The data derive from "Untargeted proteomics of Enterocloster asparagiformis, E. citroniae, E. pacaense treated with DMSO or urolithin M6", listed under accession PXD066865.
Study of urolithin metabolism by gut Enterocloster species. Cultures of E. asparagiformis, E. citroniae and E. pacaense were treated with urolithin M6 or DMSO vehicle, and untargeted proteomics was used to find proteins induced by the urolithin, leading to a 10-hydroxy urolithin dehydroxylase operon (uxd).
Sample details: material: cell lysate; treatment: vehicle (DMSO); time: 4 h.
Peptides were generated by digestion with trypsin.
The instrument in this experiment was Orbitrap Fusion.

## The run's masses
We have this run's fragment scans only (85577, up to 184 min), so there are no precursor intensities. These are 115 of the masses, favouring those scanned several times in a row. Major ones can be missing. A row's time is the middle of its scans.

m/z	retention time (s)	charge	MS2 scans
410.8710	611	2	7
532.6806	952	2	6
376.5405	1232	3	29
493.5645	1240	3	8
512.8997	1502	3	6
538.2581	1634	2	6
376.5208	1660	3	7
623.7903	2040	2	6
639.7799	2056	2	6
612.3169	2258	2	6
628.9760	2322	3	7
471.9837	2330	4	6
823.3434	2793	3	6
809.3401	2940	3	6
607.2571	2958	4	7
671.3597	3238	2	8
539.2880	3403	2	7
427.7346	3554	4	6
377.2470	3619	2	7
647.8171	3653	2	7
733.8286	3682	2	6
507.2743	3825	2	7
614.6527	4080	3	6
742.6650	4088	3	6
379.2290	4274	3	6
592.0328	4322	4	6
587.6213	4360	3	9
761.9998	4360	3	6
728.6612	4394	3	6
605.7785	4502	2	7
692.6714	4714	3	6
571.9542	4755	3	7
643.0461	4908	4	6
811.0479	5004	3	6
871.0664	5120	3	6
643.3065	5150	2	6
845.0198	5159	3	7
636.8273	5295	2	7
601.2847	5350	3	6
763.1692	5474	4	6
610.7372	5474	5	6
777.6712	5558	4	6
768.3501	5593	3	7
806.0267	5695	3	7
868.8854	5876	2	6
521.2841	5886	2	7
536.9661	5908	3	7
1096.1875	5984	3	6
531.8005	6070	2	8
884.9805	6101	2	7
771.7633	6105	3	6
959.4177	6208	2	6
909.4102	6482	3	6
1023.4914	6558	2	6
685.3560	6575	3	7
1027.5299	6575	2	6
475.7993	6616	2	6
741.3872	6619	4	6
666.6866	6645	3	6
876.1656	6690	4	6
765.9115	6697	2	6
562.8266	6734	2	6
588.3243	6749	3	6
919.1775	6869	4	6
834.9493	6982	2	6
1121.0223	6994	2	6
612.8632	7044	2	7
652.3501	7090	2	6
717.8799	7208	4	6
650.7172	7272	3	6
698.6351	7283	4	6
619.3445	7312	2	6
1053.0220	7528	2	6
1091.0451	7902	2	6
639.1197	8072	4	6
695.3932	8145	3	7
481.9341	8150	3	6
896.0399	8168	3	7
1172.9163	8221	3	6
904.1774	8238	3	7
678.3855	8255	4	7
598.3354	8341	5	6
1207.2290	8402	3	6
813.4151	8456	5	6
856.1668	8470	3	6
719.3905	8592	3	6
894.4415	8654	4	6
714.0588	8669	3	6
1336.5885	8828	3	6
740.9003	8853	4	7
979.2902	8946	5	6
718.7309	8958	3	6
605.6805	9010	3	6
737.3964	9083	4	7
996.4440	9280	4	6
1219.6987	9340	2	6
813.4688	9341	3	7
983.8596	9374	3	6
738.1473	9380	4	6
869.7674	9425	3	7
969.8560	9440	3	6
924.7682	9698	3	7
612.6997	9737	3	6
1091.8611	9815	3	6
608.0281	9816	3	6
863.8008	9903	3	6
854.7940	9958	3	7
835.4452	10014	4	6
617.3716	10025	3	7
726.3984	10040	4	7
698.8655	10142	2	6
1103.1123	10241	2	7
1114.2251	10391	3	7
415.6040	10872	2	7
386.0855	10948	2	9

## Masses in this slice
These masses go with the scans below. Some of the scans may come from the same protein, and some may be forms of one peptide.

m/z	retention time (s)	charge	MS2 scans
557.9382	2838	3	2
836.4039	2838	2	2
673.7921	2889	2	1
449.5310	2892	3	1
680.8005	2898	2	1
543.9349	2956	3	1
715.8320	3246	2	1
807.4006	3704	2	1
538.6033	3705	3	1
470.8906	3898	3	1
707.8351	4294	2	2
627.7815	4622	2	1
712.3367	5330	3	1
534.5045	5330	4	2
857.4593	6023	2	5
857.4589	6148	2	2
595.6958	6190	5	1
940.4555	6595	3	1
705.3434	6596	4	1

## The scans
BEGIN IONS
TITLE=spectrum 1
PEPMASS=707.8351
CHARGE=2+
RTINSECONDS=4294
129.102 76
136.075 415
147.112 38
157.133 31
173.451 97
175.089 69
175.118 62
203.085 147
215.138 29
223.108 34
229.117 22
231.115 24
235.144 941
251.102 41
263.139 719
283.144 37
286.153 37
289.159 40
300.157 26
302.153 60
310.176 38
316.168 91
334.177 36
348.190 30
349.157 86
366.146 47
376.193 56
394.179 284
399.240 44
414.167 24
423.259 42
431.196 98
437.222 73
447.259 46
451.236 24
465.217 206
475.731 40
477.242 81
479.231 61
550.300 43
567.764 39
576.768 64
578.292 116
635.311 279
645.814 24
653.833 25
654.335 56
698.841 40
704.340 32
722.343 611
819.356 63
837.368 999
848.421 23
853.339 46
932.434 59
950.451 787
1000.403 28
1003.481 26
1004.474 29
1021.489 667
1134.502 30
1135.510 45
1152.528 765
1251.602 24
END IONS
Best candidate: YVMALDSGTTSNR (99%)
Protein: Glycerol kinase (glpK, A0ABV1DC33, Enterocloster hominis)
Fragment assignments:
136.075	immonium Y
175.089	MA-CO internal
175.118	y1
203.085	MA internal
229.117	LD internal
231.115	VM internal
235.144	a2
263.139	b2
289.159	y2
300.157	ALD internal
302.153	VMA internal
316.168	MAL internal
376.193	y3
394.179	b3
431.196	MALD internal
437.222	a4
465.217	b4
475.731	y9++
477.242	y4
567.764	y11-H2O++
576.768	y11++
578.292	b5
635.311	y6
722.343	y7
932.434	y9-H2O
950.451	y9
1003.481	y10-H2O
1004.474	y10-NH3
1021.489	y10
1135.510	y11-NH3
1152.528	y11
1251.602	y12

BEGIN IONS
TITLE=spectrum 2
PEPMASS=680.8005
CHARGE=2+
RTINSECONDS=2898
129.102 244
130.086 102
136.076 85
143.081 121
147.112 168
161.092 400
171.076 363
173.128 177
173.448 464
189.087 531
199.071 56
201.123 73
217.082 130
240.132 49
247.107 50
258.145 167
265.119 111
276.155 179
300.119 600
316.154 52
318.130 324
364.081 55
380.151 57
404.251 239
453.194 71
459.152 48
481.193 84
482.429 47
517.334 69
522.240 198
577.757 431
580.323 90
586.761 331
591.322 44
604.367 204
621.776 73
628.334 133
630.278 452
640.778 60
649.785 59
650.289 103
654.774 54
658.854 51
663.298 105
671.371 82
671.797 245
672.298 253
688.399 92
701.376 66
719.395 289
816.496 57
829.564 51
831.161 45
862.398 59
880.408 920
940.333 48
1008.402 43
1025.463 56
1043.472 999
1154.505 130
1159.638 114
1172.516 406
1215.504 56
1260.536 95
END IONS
Best candidate: TSEYC[+58.0055]DSLKEK (90%)
Protein: a variant or close relative of Glycerol kinase (glpK, A0ABV1DC33, Enterocloster hominis)
Fragment assignments:
129.102	y1-H2O
130.086	y1-NH3
136.076	immonium Y
147.112	y1
161.092	a2
171.076	b2-H2O
173.128	SL-CO internal
189.087	b2
199.071	SE-H2O internal
201.123	SL internal
217.082	SE internal
258.145	y2-H2O
276.155	y2
300.119	b3-H2O
318.130	b3
364.081	C[+58.0055]DS internal
404.251	y3
481.193	b4
517.334	y4
522.240	y8++
577.757	y9-H2O++
586.761	y9++
604.367	y5
630.278	y10++
671.797	precursor-H2O++
672.298	precursor-H2O++ 13C
719.395	y6
862.398	y7-H2O
880.408	y7
1025.463	y8-H2O
1043.472	y8
1154.505	y9-H2O
1172.516	y9

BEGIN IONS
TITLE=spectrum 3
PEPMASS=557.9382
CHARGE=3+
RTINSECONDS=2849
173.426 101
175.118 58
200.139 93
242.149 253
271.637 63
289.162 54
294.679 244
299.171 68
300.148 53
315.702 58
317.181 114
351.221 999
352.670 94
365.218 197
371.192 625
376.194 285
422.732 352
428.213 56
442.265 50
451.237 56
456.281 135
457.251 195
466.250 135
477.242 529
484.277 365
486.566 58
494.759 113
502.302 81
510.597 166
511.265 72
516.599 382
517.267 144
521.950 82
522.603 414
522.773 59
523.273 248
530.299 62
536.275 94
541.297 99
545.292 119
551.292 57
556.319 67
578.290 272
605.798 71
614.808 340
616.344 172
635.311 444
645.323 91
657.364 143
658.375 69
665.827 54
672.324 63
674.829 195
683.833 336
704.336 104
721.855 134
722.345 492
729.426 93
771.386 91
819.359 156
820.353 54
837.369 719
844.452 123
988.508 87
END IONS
Against scan 1, this peptide measures about 257.14 Da heavier. Shared peaks include scan 1's y1, y2, y3, y4 and y6.
Best candidate: [Acetyl]-AKYVM[Oxidation]ALDSGTTSNR (95%)
Protein: Glycerol kinase (glpK, A0ABV1DC33, Enterocloster hominis)
Fragment assignments:
175.118	y1
242.149	b2
289.162	y2
376.194	y3
477.242	y4
578.290	y5
635.311	y6
704.336	b6-H2O
819.359	y8-H2O
837.369	y8

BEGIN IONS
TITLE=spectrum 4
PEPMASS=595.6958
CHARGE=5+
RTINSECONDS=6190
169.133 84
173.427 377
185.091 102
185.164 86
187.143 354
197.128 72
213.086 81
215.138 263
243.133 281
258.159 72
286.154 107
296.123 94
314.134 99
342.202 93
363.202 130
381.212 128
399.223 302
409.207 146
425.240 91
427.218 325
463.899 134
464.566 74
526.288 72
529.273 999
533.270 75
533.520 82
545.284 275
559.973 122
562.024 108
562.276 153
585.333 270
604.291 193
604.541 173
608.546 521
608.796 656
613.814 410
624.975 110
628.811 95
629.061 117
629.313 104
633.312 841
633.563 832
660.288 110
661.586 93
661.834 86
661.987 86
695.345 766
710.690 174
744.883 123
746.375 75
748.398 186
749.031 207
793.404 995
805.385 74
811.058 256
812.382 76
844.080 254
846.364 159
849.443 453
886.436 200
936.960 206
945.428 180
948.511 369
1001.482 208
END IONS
Best candidate: ETTIVWDKETGEPVYHAIVWQC[+58.0055]RR (90%)
Protein: Glycerol kinase (glpK, A0ABV1DC33, Enterocloster hominis)
Fragment assignments:
213.086	b2-H2O
314.134	b3-H2O
427.218	b4-H2O
463.899	y10+++
526.288	b5-H2O
529.273	y12+++
545.284	y8++
613.814	y9++
624.975	y15+++
695.345	y10++
710.690	y17+++
744.883	y11++
749.031	y18+++
811.058	y19+++
844.080	y20+++
886.436	y14++
936.960	y15++
1001.482	y16++

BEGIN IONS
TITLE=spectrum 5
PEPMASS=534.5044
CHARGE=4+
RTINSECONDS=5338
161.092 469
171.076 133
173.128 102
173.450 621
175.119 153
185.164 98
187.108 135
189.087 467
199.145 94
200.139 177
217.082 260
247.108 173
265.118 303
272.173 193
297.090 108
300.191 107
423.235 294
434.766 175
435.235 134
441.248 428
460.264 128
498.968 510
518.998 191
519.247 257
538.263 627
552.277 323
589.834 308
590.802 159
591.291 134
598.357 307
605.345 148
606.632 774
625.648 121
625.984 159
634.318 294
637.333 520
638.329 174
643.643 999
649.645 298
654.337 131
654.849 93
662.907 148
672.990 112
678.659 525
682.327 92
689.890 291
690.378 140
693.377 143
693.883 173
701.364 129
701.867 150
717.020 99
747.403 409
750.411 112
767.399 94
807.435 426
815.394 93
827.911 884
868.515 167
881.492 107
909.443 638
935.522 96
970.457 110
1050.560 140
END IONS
Best candidate: TSEYC[+58.0055]DSLKDKGLVDTFR (90%)
Protein: Glycerol kinase (glpK, A0ABV1DC33, Enterocloster hominis)
Fragment assignments:
161.092	a2
171.076	b2-H2O
175.119	y1
189.087	b2
217.082	SE internal
423.235	y3
460.264	y12+++
538.263	y4
552.277	y14+++
589.834	y10++
606.632	y15+++
637.333	y5
649.645	y16+++
678.659	y17+++
689.890	y12++
747.403	y13++
750.411	y6
807.435	y7
827.911	y14++
909.443	y15++
935.522	y8
1050.560	y9

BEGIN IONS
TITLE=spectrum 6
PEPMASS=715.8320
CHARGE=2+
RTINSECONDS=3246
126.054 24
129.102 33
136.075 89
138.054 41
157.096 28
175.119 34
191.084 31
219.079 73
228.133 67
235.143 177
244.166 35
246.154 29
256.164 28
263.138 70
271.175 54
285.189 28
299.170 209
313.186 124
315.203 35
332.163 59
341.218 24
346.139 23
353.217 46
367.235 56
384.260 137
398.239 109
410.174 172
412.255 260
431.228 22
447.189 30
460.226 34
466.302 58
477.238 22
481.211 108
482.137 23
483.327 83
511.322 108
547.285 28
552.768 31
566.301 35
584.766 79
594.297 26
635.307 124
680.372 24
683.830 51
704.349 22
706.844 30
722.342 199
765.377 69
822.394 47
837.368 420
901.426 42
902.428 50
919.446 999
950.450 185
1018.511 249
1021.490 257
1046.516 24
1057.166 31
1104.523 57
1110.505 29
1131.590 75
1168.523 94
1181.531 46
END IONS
Relative to scan 1, this peptide measures about 15.99 Da heavier. Recurring here: that scan's b2, y1, y4, y6, y7, y9 and y10. Moved by the same mass, divided by the ion's charge: that scan's b3 to 410.174, b4 to 481.211, b5 to 594.297, y11 to 1168.523, y11++ to 584.766.
Best candidate: YVM[Oxidation]ALDSGTTSNR (99%)
Protein: Glycerol kinase (glpK, A0ABV1DC33, Enterocloster hominis)
Fragment assignments:
136.075	immonium Y
175.119	y1
235.143	a2
263.138	b2
332.163	M[Oxidation]AL internal
410.174	b3
447.189	M[Oxidation]ALD internal
477.238	y4
481.211	b4
552.768	y11-CH4SO++
566.301	a5
584.766	y11++
594.297	b5
635.307	y6
683.830	precursor-CH4SO++
722.342	y7
837.368	y8
950.450	y9
1021.490	y10
1104.523	y11-CH4SO
1168.523	y11
Likely also present: VGAAIVPSSTGNTQK, 2+, precursor 715.39. Ions: b2 157.096, b3 228.133, b4 299.170, b5 412.255, b6 511.322, y5 547.285, y8 822.394, y9 919.446, y10 1018.511

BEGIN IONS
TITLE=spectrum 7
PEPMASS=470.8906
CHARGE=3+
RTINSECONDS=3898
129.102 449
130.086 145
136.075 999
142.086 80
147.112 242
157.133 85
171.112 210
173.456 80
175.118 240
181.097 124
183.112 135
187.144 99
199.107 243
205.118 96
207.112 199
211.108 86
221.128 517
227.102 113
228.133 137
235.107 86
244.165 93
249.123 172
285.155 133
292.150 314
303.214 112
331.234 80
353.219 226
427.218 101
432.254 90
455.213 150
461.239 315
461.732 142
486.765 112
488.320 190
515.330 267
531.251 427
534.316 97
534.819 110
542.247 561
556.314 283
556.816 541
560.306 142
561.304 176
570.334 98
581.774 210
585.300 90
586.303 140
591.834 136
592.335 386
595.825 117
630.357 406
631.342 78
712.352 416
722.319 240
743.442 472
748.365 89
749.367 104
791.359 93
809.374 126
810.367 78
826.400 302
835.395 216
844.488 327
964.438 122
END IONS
Best candidate: TFTPEIC[+58.0055]EEKR (90%)
Protein: a variant or close relative of Glycerol kinase (glpK, A0ABV1DC33, Enterocloster hominis)
Fragment assignments:
175.118	y1
221.128	a2
249.123	b2
303.214	y2
432.254	y3
531.251	y8++
561.304	y4
581.774	y9++
722.319	y5
835.395	y6
964.438	y7

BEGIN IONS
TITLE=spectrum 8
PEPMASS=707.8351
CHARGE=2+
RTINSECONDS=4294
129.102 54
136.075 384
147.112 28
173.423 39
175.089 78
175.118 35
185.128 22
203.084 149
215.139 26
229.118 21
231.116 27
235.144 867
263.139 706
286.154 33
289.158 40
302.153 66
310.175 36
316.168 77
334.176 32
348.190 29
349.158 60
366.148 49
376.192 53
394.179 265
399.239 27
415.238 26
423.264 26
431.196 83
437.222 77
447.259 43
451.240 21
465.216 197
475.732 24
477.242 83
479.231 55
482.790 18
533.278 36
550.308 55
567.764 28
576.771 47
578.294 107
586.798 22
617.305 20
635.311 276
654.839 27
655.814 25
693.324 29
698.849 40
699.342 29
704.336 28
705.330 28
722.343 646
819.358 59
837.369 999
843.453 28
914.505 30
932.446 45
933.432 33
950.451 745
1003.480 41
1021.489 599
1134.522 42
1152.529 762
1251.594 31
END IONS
Same precursor as scan 1 and at about the same time. Shared peaks include that scan's y6, y7, y9, y9++, y10, y11, y11++ and y12.
Best candidate: YVMALDSGTTSNR (99%)
Protein: Glycerol kinase (glpK, A0ABV1DC33, Enterocloster hominis)
Fragment assignments:
136.075	immonium Y
175.089	MA-CO internal
175.118	y1
185.128	AL internal
203.084	MA internal
229.118	LD internal
231.116	VM internal
235.144	a2
263.139	b2
289.158	y2
302.153	VMA internal
316.168	MAL internal
376.192	y3
394.179	b3
415.238	VMAL internal
431.196	MALD internal
437.222	a4
465.216	b4
475.732	y9++
477.242	y4
550.308	a5
567.764	y11-H2O++
576.771	y11++
578.294	b5
617.305	y6-H2O
635.311	y6
693.324	b6
704.336	y7-H2O
722.343	y7
819.358	b8-H2O
837.369	b8
932.446	y9-H2O
933.432	y9-NH3
950.451	y9
1003.480	y10-H2O
1021.489	y10
1134.522	y11-H2O
1152.529	y11
1251.594	y12

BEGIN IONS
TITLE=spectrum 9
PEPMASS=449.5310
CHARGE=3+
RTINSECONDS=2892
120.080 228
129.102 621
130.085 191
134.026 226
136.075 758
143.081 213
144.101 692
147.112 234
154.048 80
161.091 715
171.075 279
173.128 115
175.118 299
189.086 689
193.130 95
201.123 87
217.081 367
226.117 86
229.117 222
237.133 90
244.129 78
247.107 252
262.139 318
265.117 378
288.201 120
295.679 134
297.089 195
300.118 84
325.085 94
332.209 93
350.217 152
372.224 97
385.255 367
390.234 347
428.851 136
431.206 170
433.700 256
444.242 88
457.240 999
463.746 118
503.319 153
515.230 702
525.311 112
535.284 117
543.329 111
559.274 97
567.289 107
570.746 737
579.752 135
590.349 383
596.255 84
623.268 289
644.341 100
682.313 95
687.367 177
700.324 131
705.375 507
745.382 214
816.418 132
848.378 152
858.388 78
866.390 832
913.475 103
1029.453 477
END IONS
Relative to scan 5, the neutral mass is about 788.42 Da lighter. Recurring here: scan 5's b2. Shifted by that mass, divided by the ion's charge: scan 5's y9 to 262.139 (y2 here), y12++ to 295.679 (y5++ here), y14++ to 433.700 (y7++ here), y15++ to 515.230 (y8++ here).
Best candidate: TSEYC[+58.0055]DSLKDK (90%)
Protein: Glycerol kinase (glpK, A0ABV1DC33, Enterocloster hominis)
Fragment assignments:
129.102	y1-H2O
130.085	y1-NH3
136.075	immonium Y
147.112	y1
161.091	a2
171.075	b2-H2O
173.128	SL-CO internal
189.086	b2
201.123	SL internal
217.081	SE internal
244.129	y2-H2O
262.139	y2
295.679	y5++
297.089	YC[+58.0055]-CO internal
300.118	b3-H2O
325.085	YC[+58.0055] internal
372.224	y3-H2O
390.234	y3
433.700	y7++
444.242	DSLK internal
503.319	y4
515.230	y8++
570.746	y9-H2O++
579.752	y9++
590.349	y5
623.268	y10++
687.367	y6-H2O
705.375	y6
848.378	y7-H2O
866.390	y7
1029.453	y8

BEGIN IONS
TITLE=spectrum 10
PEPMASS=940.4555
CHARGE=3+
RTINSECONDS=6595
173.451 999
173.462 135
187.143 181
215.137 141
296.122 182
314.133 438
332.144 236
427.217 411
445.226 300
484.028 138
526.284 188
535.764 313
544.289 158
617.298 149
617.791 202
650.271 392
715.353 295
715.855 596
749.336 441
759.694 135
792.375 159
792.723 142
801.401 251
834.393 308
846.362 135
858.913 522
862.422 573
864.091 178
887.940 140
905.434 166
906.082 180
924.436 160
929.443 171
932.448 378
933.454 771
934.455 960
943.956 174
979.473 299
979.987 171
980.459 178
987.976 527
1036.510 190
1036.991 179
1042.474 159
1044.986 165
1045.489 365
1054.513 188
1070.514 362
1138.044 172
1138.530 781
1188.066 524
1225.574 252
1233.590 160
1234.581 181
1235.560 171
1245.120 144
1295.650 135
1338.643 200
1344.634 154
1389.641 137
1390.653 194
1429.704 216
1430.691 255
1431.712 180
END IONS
Best candidate: ETTIVWDKETGEPVYHAIVWQC[+58.0055]R with an M+1 precursor (90%)
Protein: Glycerol kinase (glpK, A0ABV1DC33, Enterocloster hominis)
Fragment assignments:
187.143	TI-CO internal
215.137	TI internal
314.133	b3-H2O
332.144	b3
427.217	b4-H2O
445.226	b4
526.284	b5-H2O
535.764	y8++
544.289	b5
617.298	y9++
650.271	y4
715.353	y11++
715.855	y11++ 13C
749.336	y5
858.913	y14++
862.422	y6
933.454	y7
934.455	precursor-NH3+++
1044.986	y17++
1045.489	y17++ 13C
1070.514	y8
1138.044	y18++
1233.590	y9
1389.641	b12
1390.653	b12 13C
1429.704	y11

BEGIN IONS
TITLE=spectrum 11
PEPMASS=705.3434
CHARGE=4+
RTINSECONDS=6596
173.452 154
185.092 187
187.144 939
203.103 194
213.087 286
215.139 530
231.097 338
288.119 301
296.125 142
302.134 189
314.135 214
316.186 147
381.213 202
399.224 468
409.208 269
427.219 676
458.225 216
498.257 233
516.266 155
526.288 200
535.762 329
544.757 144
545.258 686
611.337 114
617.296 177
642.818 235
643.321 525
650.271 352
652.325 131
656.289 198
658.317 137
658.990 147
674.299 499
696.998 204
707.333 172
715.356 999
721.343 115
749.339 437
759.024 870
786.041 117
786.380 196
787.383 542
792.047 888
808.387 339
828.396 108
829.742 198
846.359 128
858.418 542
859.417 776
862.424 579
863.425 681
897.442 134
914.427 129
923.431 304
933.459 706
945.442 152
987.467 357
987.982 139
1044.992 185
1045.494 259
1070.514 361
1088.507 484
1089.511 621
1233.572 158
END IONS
Compared with scan 4, the neutral mass is about 156.10 Da lighter. Shifted by that mass, divided by the ion's charge: scan 4's y9++ to 535.762 (y8++ here), y10++ to 617.296 (y9++ here), y14++ to 808.387 (y13++ here), y16++ to 923.431 (y15++ here), y18+++ to 696.998 (y17+++ here).
Best candidate: ETTIVWDKETGEPVYHAIVWQC[+58.0055]R (90%)
Protein: Glycerol kinase (glpK, A0ABV1DC33, Enterocloster hominis)
Fragment assignments:
187.144	TI-CO internal
203.103	a2
213.087	b2-H2O
215.139	TI internal
231.097	b2
288.119	ETG internal
314.135	b3-H2O
316.186	TTI internal
427.219	b4-H2O
526.288	b5-H2O
535.762	y8++
617.296	y9++
650.271	y4
658.317	y10-NH3++
696.998	y17+++
715.356	y11++
749.339	y5
759.024	y18+++
792.047	y19+++
808.387	y13++
829.742	y20+++
862.424	y6
863.425	y21+++
914.427	y15-H2O++
923.431	y15++
933.459	y7
1044.992	y17++
1045.494	y17++ 13C
1070.514	y8
1233.572	y9

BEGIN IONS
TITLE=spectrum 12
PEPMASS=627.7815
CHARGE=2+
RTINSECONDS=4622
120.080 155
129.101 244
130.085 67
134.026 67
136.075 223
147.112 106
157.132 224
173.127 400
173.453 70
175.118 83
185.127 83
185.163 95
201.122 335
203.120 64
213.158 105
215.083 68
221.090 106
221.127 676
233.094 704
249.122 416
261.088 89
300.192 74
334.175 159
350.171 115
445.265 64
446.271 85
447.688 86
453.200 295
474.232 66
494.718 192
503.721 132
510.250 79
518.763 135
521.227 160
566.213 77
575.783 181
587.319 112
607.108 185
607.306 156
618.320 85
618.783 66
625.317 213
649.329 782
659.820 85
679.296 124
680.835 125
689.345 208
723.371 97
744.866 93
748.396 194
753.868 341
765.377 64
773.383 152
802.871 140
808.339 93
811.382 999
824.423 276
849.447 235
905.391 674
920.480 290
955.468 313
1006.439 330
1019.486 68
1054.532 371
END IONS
Against scan 7, the neutral mass is about 156.10 Da lighter. Recurring here: that scan's b2. Moved by the same mass, divided by the ion's charge: that scan's y2 to 147.112 (y1 here), y5 to 566.213 (y4 here), y6 to 679.296 (y5 here), y7 to 808.339 (y6 here), y8++ to 453.200 (y7++ here).
Best candidate: TFTPEIC[+58.0055]EEK (90%)
Protein: a variant or close relative of Glycerol kinase (glpK, A0ABV1DC33, Enterocloster hominis)
Fragment assignments:
120.080	immonium F
129.101	y1-H2O
130.085	y1-NH3
147.112	y1
221.127	a2
249.122	b2
350.171	b3
453.200	y7++
494.718	y8-H2O++
503.721	y8++
566.213	y4
679.296	y5
689.345	b6
808.339	y6
905.391	y7
1006.439	y8

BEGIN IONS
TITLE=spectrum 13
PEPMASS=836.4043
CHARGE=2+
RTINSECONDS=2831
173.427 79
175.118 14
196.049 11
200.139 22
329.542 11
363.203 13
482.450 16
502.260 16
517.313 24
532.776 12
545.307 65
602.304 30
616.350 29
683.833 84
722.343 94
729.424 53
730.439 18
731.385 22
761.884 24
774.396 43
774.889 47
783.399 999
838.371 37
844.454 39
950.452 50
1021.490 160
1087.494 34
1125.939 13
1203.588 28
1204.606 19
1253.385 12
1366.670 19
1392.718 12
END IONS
Relative to scan 6, the neutral mass is about 241.14 Da heavier. Shared peaks include that scan's y1 and y10. Shifted by that mass: that scan's b4 to 722.343 (b6 here).
Best candidate: [Acetyl]-AKYVM[Oxidation]ALDSGTTSNR (90%)
Protein: Glycerol kinase (glpK, A0ABV1DC33, Enterocloster hominis)
Fragment assignments:
175.118	y1
722.343	b6
950.452	b8
1021.490	y10

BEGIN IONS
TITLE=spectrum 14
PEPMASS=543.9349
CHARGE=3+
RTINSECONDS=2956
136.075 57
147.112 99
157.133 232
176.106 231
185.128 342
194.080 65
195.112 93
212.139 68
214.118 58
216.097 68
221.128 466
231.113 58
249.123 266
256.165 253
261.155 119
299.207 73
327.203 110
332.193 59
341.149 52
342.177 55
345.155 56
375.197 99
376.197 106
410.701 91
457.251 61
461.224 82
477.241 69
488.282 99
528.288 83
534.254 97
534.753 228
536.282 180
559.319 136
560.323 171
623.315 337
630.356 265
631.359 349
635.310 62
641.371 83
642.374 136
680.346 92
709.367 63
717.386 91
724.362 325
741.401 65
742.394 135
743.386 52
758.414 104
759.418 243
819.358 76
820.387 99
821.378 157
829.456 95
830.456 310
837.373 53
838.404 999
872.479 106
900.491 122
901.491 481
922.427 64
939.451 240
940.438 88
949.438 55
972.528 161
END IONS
Relative to scan 3, this peptide measures about 42.01 Da lighter. The peaks in common include scan 3's y3, y4, y6 and y8.
Best candidate: AKYVM[Oxidation]ALDSGTTSNR (90%)
Protein: Glycerol kinase (glpK, A0ABV1DC33, Enterocloster hominis)
Fragment assignments:
136.075	immonium Y
376.197	y3
477.241	y4
635.310	y6
680.346	b6
819.358	y8-H2O
837.373	y8

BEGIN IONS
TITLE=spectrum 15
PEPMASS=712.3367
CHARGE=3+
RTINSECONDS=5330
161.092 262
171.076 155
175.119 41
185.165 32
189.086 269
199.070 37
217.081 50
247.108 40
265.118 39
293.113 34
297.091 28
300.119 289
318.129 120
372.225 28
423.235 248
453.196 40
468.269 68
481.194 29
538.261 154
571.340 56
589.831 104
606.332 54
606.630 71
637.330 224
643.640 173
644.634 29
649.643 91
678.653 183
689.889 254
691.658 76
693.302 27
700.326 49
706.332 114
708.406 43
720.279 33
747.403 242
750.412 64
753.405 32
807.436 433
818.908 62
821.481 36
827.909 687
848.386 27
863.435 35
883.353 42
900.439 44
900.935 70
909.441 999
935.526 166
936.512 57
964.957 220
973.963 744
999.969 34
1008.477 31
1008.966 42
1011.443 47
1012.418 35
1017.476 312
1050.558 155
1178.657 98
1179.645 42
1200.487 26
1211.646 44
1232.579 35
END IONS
The same neutral mass as scan 5, in a different charge state and at about the same time. Shared peaks include scan 5's y10++, y12++, y13++, y14++, y15++, y15+++, y16+++ and y17+++.
Best candidate: TSEYC[+58.0055]DSLKDKGLVDTFR (90%)
Protein: Glycerol kinase (glpK, A0ABV1DC33, Enterocloster hominis)
Fragment assignments:
161.092	a2
171.076	b2-H2O
175.119	y1
189.086	b2
199.070	SE-H2O internal
217.081	SE internal
265.118	EY-CO internal
293.113	EY internal
300.119	b3-H2O
318.129	b3
372.225	KDK internal
423.235	y3
453.196	a4
468.269	y8++
481.194	b4
538.261	y4
589.831	y10++
606.630	y15+++
637.330	y5
649.643	y16+++
678.653	y17+++
689.889	y12++
693.302	b12++
706.332	precursor-H2O+++
747.403	y13++
750.412	y6
807.436	y7
818.908	y14-H2O++
827.909	y14++
900.439	y15-H2O++
900.935	y15-NH3++
909.441	y15++
935.526	y8
964.957	y16-H2O++
973.963	y16++
1008.477	y17-H2O++
1008.966	y17-NH3++
1017.476	y17++
1050.558	y9
1178.657	y10

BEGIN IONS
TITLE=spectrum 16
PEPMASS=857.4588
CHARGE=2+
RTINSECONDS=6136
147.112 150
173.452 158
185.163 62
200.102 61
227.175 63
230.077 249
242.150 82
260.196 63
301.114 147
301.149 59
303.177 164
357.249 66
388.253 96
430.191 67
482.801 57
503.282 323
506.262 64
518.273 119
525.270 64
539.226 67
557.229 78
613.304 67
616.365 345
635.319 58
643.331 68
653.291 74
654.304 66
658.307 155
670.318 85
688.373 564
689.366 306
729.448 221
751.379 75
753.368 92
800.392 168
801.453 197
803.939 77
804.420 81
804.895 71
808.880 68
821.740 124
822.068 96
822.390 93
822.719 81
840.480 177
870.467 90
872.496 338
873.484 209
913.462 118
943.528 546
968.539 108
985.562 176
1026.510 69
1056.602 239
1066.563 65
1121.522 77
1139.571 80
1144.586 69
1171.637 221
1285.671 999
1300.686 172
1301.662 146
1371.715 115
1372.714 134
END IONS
Best candidate: IGATAEDIAAIGITNQR (99%)
Protein: Glycerol kinase (glpK, A0ABV1DC33, Enterocloster hominis)
Fragment assignments:
242.150	b3
301.149	GATA internal
303.177	y2
518.273	y4
525.270	b6-H2O
658.307	b7
688.373	y6
753.368	b8-H2O
801.453	y7
872.496	y8
913.462	b10
943.528	y9
1056.602	y10
1171.637	y11
1300.686	y12
1371.715	y13
1372.714	y13 13C

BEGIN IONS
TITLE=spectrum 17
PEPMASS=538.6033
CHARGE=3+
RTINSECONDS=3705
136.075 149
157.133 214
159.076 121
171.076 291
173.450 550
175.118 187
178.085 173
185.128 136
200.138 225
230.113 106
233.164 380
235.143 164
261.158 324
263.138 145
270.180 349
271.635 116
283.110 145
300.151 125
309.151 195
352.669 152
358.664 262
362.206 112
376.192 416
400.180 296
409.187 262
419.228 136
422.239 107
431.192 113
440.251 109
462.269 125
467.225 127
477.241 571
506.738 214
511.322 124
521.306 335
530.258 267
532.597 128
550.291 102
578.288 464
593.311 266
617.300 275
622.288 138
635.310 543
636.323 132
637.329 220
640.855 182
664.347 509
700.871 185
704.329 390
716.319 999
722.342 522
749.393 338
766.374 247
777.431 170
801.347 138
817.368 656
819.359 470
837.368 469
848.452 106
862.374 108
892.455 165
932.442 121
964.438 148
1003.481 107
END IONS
Relative to scan 14, this peptide measures about 15.99 Da lighter. Shared peaks include that scan's y3, y4, y6 and y8. Moved by the same mass: that scan's b6 to 664.347.
Best candidate: AKYVMALDSGTTSNR (99%)
Protein: Glycerol kinase (glpK, A0ABV1DC33, Enterocloster hominis)
Fragment assignments:
136.075	immonium Y
157.133	AL-CO internal
159.076	GT internal
175.118	y1
185.128	AL internal
200.138	b2
235.143	YV-CO internal
263.138	YV internal
309.151	y6-H2O++
352.669	y7-H2O++
376.192	y3
431.192	MALD internal
462.269	b4
477.241	y4
532.597	precursor-H2O+++
578.288	y5
593.311	b5
617.300	y6-H2O
635.310	y6
664.347	b6
704.329	y7-H2O
722.342	y7
777.431	b7
819.359	y8-H2O
837.368	y8
892.455	b8
932.442	y9-H2O
1003.481	y10-H2O

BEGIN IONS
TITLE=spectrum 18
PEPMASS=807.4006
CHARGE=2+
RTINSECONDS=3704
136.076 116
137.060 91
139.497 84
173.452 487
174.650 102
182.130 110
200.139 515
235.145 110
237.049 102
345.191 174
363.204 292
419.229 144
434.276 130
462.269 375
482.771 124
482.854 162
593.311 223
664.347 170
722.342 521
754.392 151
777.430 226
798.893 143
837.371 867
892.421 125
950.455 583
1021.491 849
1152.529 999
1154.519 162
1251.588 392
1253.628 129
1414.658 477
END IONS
Same neutral mass as scan 17, in a different charge state and at about the same time. Recurring here: that scan's b2, b4, b5, b6, b7, y7 and y8.
Best candidate: AKYVMALDSGTTSNR (99%)
Protein: Glycerol kinase (glpK, A0ABV1DC33, Enterocloster hominis)
Fragment assignments:
136.076	immonium Y
182.130	b2-H2O
200.139	b2
345.191	b3-H2O
363.204	b3
434.276	a4
462.269	b4
593.311	b5
664.347	b6
722.342	y7
777.430	b7
798.893	precursor-NH3++
837.371	y8
950.455	y9
1021.491	y10
1152.529	y11
1251.588	y12
1414.658	y13

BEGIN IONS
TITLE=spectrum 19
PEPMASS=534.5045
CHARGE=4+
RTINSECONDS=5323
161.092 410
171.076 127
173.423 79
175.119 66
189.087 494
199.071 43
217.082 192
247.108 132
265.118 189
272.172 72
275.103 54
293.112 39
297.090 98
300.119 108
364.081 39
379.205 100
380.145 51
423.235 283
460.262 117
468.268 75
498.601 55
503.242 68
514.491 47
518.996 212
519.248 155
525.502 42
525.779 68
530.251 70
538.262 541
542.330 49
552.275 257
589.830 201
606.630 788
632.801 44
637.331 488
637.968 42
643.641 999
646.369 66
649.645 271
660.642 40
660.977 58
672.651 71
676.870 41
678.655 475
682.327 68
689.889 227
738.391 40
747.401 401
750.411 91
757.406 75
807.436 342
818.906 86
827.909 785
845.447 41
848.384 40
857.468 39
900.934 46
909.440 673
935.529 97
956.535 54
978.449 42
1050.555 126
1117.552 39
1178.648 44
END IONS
Same precursor as scan 5 and at about the same time. Shared peaks include scan 5's y12+++, y13++, y14++, y14+++, y15++, y15+++, y16+++ and y17+++.
Best candidate: TSEYC[+58.0055]DSLKDKGLVDTFR (90%)
Protein: Glycerol kinase (glpK, A0ABV1DC33, Enterocloster hominis)
Fragment assignments:
161.092	a2
171.076	b2-H2O
175.119	y1
189.087	b2
199.071	SE-H2O internal
217.082	SE internal
265.118	EY-CO internal
275.103	EY-H2O internal
293.112	EY internal
300.119	b3-H2O
364.081	C[+58.0055]DS internal
380.145	SEY internal
423.235	y3
460.262	y12+++
468.268	y8++
498.601	y13+++
525.779	y9++
530.251	precursor-NH3++++
538.262	y4
552.275	y14+++
589.830	y10++
606.630	y15+++
637.331	y5
646.369	y11++
649.645	y16+++
678.655	y17+++
689.889	y12++
738.391	y13-H2O++
747.401	y13++
750.411	y6
807.436	y7
818.906	y14-H2O++
827.909	y14++
900.934	y15-NH3++
909.440	y15++
935.529	y8
1050.555	y9
1178.648	y10

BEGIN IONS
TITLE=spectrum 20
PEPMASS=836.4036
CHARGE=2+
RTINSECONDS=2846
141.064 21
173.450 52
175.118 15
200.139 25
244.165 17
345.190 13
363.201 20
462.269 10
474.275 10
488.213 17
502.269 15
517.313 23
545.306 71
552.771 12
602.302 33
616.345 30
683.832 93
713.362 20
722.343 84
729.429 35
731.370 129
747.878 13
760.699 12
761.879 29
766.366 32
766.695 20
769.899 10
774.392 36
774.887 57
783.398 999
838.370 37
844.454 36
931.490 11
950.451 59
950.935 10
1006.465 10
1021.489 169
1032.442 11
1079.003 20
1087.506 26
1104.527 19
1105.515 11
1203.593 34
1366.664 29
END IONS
Same precursor as scan 13 and at about the same time. Recurring here: that scan's b6, b8, y1 and y10.
Best candidate: [Acetyl]-AKYVM[Oxidation]ALDSGTTSNR (85%)
Protein: Glycerol kinase (glpK, A0ABV1DC33, Enterocloster hominis)
Fragment assignments:
175.118	y1
722.343	b6
950.451	b8
1021.489	y10
1104.527	y11-CH4SO
1203.593	y12-CH4SO
1366.664	y13-CH4SO

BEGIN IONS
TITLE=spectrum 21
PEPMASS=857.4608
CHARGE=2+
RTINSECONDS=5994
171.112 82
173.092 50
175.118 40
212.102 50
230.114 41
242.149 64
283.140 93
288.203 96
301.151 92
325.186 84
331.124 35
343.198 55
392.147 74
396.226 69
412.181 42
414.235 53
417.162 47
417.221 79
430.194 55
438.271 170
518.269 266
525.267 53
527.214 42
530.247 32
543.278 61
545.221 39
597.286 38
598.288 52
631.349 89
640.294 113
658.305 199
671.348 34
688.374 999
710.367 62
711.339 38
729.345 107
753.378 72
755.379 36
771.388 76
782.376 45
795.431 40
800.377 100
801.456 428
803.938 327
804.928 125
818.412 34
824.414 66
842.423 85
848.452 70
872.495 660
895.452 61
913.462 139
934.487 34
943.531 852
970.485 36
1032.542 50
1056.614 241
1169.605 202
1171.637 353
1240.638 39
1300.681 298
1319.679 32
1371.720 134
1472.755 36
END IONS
Same precursor as scan 16, but 2 min earlier. Shared peaks include scan 16's y6, y7, y8, y9, y10, y11, y12 and y13.
Best candidate: IGATAEDIAAIGITNQR (99%)
Protein: Glycerol kinase (glpK, A0ABV1DC33, Enterocloster hominis)
Fragment assignments:
171.112	b2
173.092	AT internal
175.118	y1
212.102	GAT-H2O internal
230.114	GAT internal
242.149	b3
301.151	GATA internal
325.186	b4-H2O
343.198	b4
396.226	b5-H2O
414.235	b5
417.162	TAED internal
417.221	y3
518.269	y4
525.267	b6-H2O
543.278	b6
631.349	y5
640.294	b7-H2O
658.305	b7
671.348	y6-NH3
688.374	y6
753.378	b8-H2O
771.388	b8
801.456	y7
824.414	b9-H2O
842.423	b9
848.452	precursor-H2O++
872.495	y8
895.452	b10-H2O
913.462	b10
943.531	y9
1056.614	y10
1171.637	y11
1300.681	y12
1371.720	y13
1472.755	y14

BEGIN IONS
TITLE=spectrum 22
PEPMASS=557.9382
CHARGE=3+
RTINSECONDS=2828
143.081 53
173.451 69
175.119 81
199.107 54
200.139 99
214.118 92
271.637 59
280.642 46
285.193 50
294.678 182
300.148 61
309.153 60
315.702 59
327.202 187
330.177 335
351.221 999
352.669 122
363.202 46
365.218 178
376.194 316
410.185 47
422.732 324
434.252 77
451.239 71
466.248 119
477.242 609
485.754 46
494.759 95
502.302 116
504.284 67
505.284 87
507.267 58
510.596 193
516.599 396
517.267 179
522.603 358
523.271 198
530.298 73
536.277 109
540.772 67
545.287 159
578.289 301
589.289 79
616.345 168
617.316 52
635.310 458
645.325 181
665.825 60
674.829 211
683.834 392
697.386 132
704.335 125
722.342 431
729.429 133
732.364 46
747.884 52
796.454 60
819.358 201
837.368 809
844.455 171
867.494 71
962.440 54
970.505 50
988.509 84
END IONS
The same precursor as scan 3 and at about the same time. The peaks in common include that scan's y1, y3, y4, y5, y6 and y8.
Best candidate: [Acetyl]-AKYVM[Oxidation]ALDSGTTSNR (98%)
Protein: Glycerol kinase (glpK, A0ABV1DC33, Enterocloster hominis)
Fragment assignments:
175.119	y1
280.642	y5-H2O++
309.153	y6-H2O++
376.194	y3
410.185	y8-H2O++
477.242	y4
504.284	b4
578.289	y5
635.310	y6
819.358	y8-H2O
837.368	y8

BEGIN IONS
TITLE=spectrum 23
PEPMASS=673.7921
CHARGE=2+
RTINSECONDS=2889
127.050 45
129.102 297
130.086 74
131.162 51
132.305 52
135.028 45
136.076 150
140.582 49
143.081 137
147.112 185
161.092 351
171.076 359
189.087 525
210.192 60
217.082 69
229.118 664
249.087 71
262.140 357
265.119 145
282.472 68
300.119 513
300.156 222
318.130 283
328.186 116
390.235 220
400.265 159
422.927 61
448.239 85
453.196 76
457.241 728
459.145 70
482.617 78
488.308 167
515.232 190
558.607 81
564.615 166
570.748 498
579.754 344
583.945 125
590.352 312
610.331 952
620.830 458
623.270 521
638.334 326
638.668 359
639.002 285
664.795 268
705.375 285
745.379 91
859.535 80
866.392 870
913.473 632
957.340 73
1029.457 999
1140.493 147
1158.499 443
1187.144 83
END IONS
Same neutral mass as scan 9, at another charge and at about the same time. The peaks in common include scan 9's y3, y5, y6, y7, y8, y8++, y9++ and y10++.
Best candidate: TSEYC[+58.0055]DSLKDK (90%)
Protein: Glycerol kinase (glpK, A0ABV1DC33, Enterocloster hominis)
Fragment assignments:
129.102	y1-H2O
130.086	y1-NH3
136.076	immonium Y
147.112	y1
161.092	a2
171.076	b2-H2O
189.087	b2
217.082	SE internal
262.140	y2
300.119	b3-H2O
318.130	b3
390.235	y3
515.232	y8++
570.748	y9-H2O++
579.754	y9++
590.352	y5
623.270	y10++
705.375	y6
866.392	y7
1029.457	y8
1140.493	y9-H2O
1158.499	y9

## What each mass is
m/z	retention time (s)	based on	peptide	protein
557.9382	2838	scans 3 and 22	[Acetyl]-AKYVM[Oxidation]ALDSGTTSNR	glpK
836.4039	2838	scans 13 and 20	[Acetyl]-AKYVM[Oxidation]ALDSGTTSNR	glpK
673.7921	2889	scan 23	TSEYC[+58.0055]DSLKDK	glpK
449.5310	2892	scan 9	TSEYC[+58.0055]DSLKDK	glpK
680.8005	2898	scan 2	TSEYC[+58.0055]DSLKEK	a variant or close relative of glpK
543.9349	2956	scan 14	AKYVM[Oxidation]ALDSGTTSNR	glpK
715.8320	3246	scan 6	YVM[Oxidation]ALDSGTTSNR	glpK
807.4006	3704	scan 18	AKYVMALDSGTTSNR	glpK
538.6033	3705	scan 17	AKYVMALDSGTTSNR	glpK
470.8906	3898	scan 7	TFTPEIC[+58.0055]EEKR	a variant or close relative of glpK
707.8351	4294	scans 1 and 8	YVMALDSGTTSNR	glpK
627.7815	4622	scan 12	TFTPEIC[+58.0055]EEK	a variant or close relative of glpK
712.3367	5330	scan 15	TSEYC[+58.0055]DSLKDKGLVDTFR	glpK
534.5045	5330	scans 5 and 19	TSEYC[+58.0055]DSLKDKGLVDTFR	glpK
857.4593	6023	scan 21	IGATAEDIAAIGITNQR	glpK
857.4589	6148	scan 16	IGATAEDIAAIGITNQR	glpK
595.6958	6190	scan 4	ETTIVWDKETGEPVYHAIVWQC[+58.0055]RR	glpK
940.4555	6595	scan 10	ETTIVWDKETGEPVYHAIVWQC[+58.0055]R with an M+1 precursor	glpK
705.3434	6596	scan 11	ETTIVWDKETGEPVYHAIVWQC[+58.0055]R	glpK

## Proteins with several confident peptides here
- Scans 1, 2, 3, 4, 5, 6, 7, 8, 9, 10, 11, 12, 13, 14, 15, 16, 17, 18, 19, 20, 21, 22 and 23: 10 peptides of Glycerol kinase (glpK, A0ABV1DC33, Enterocloster hominis) or of its close relatives.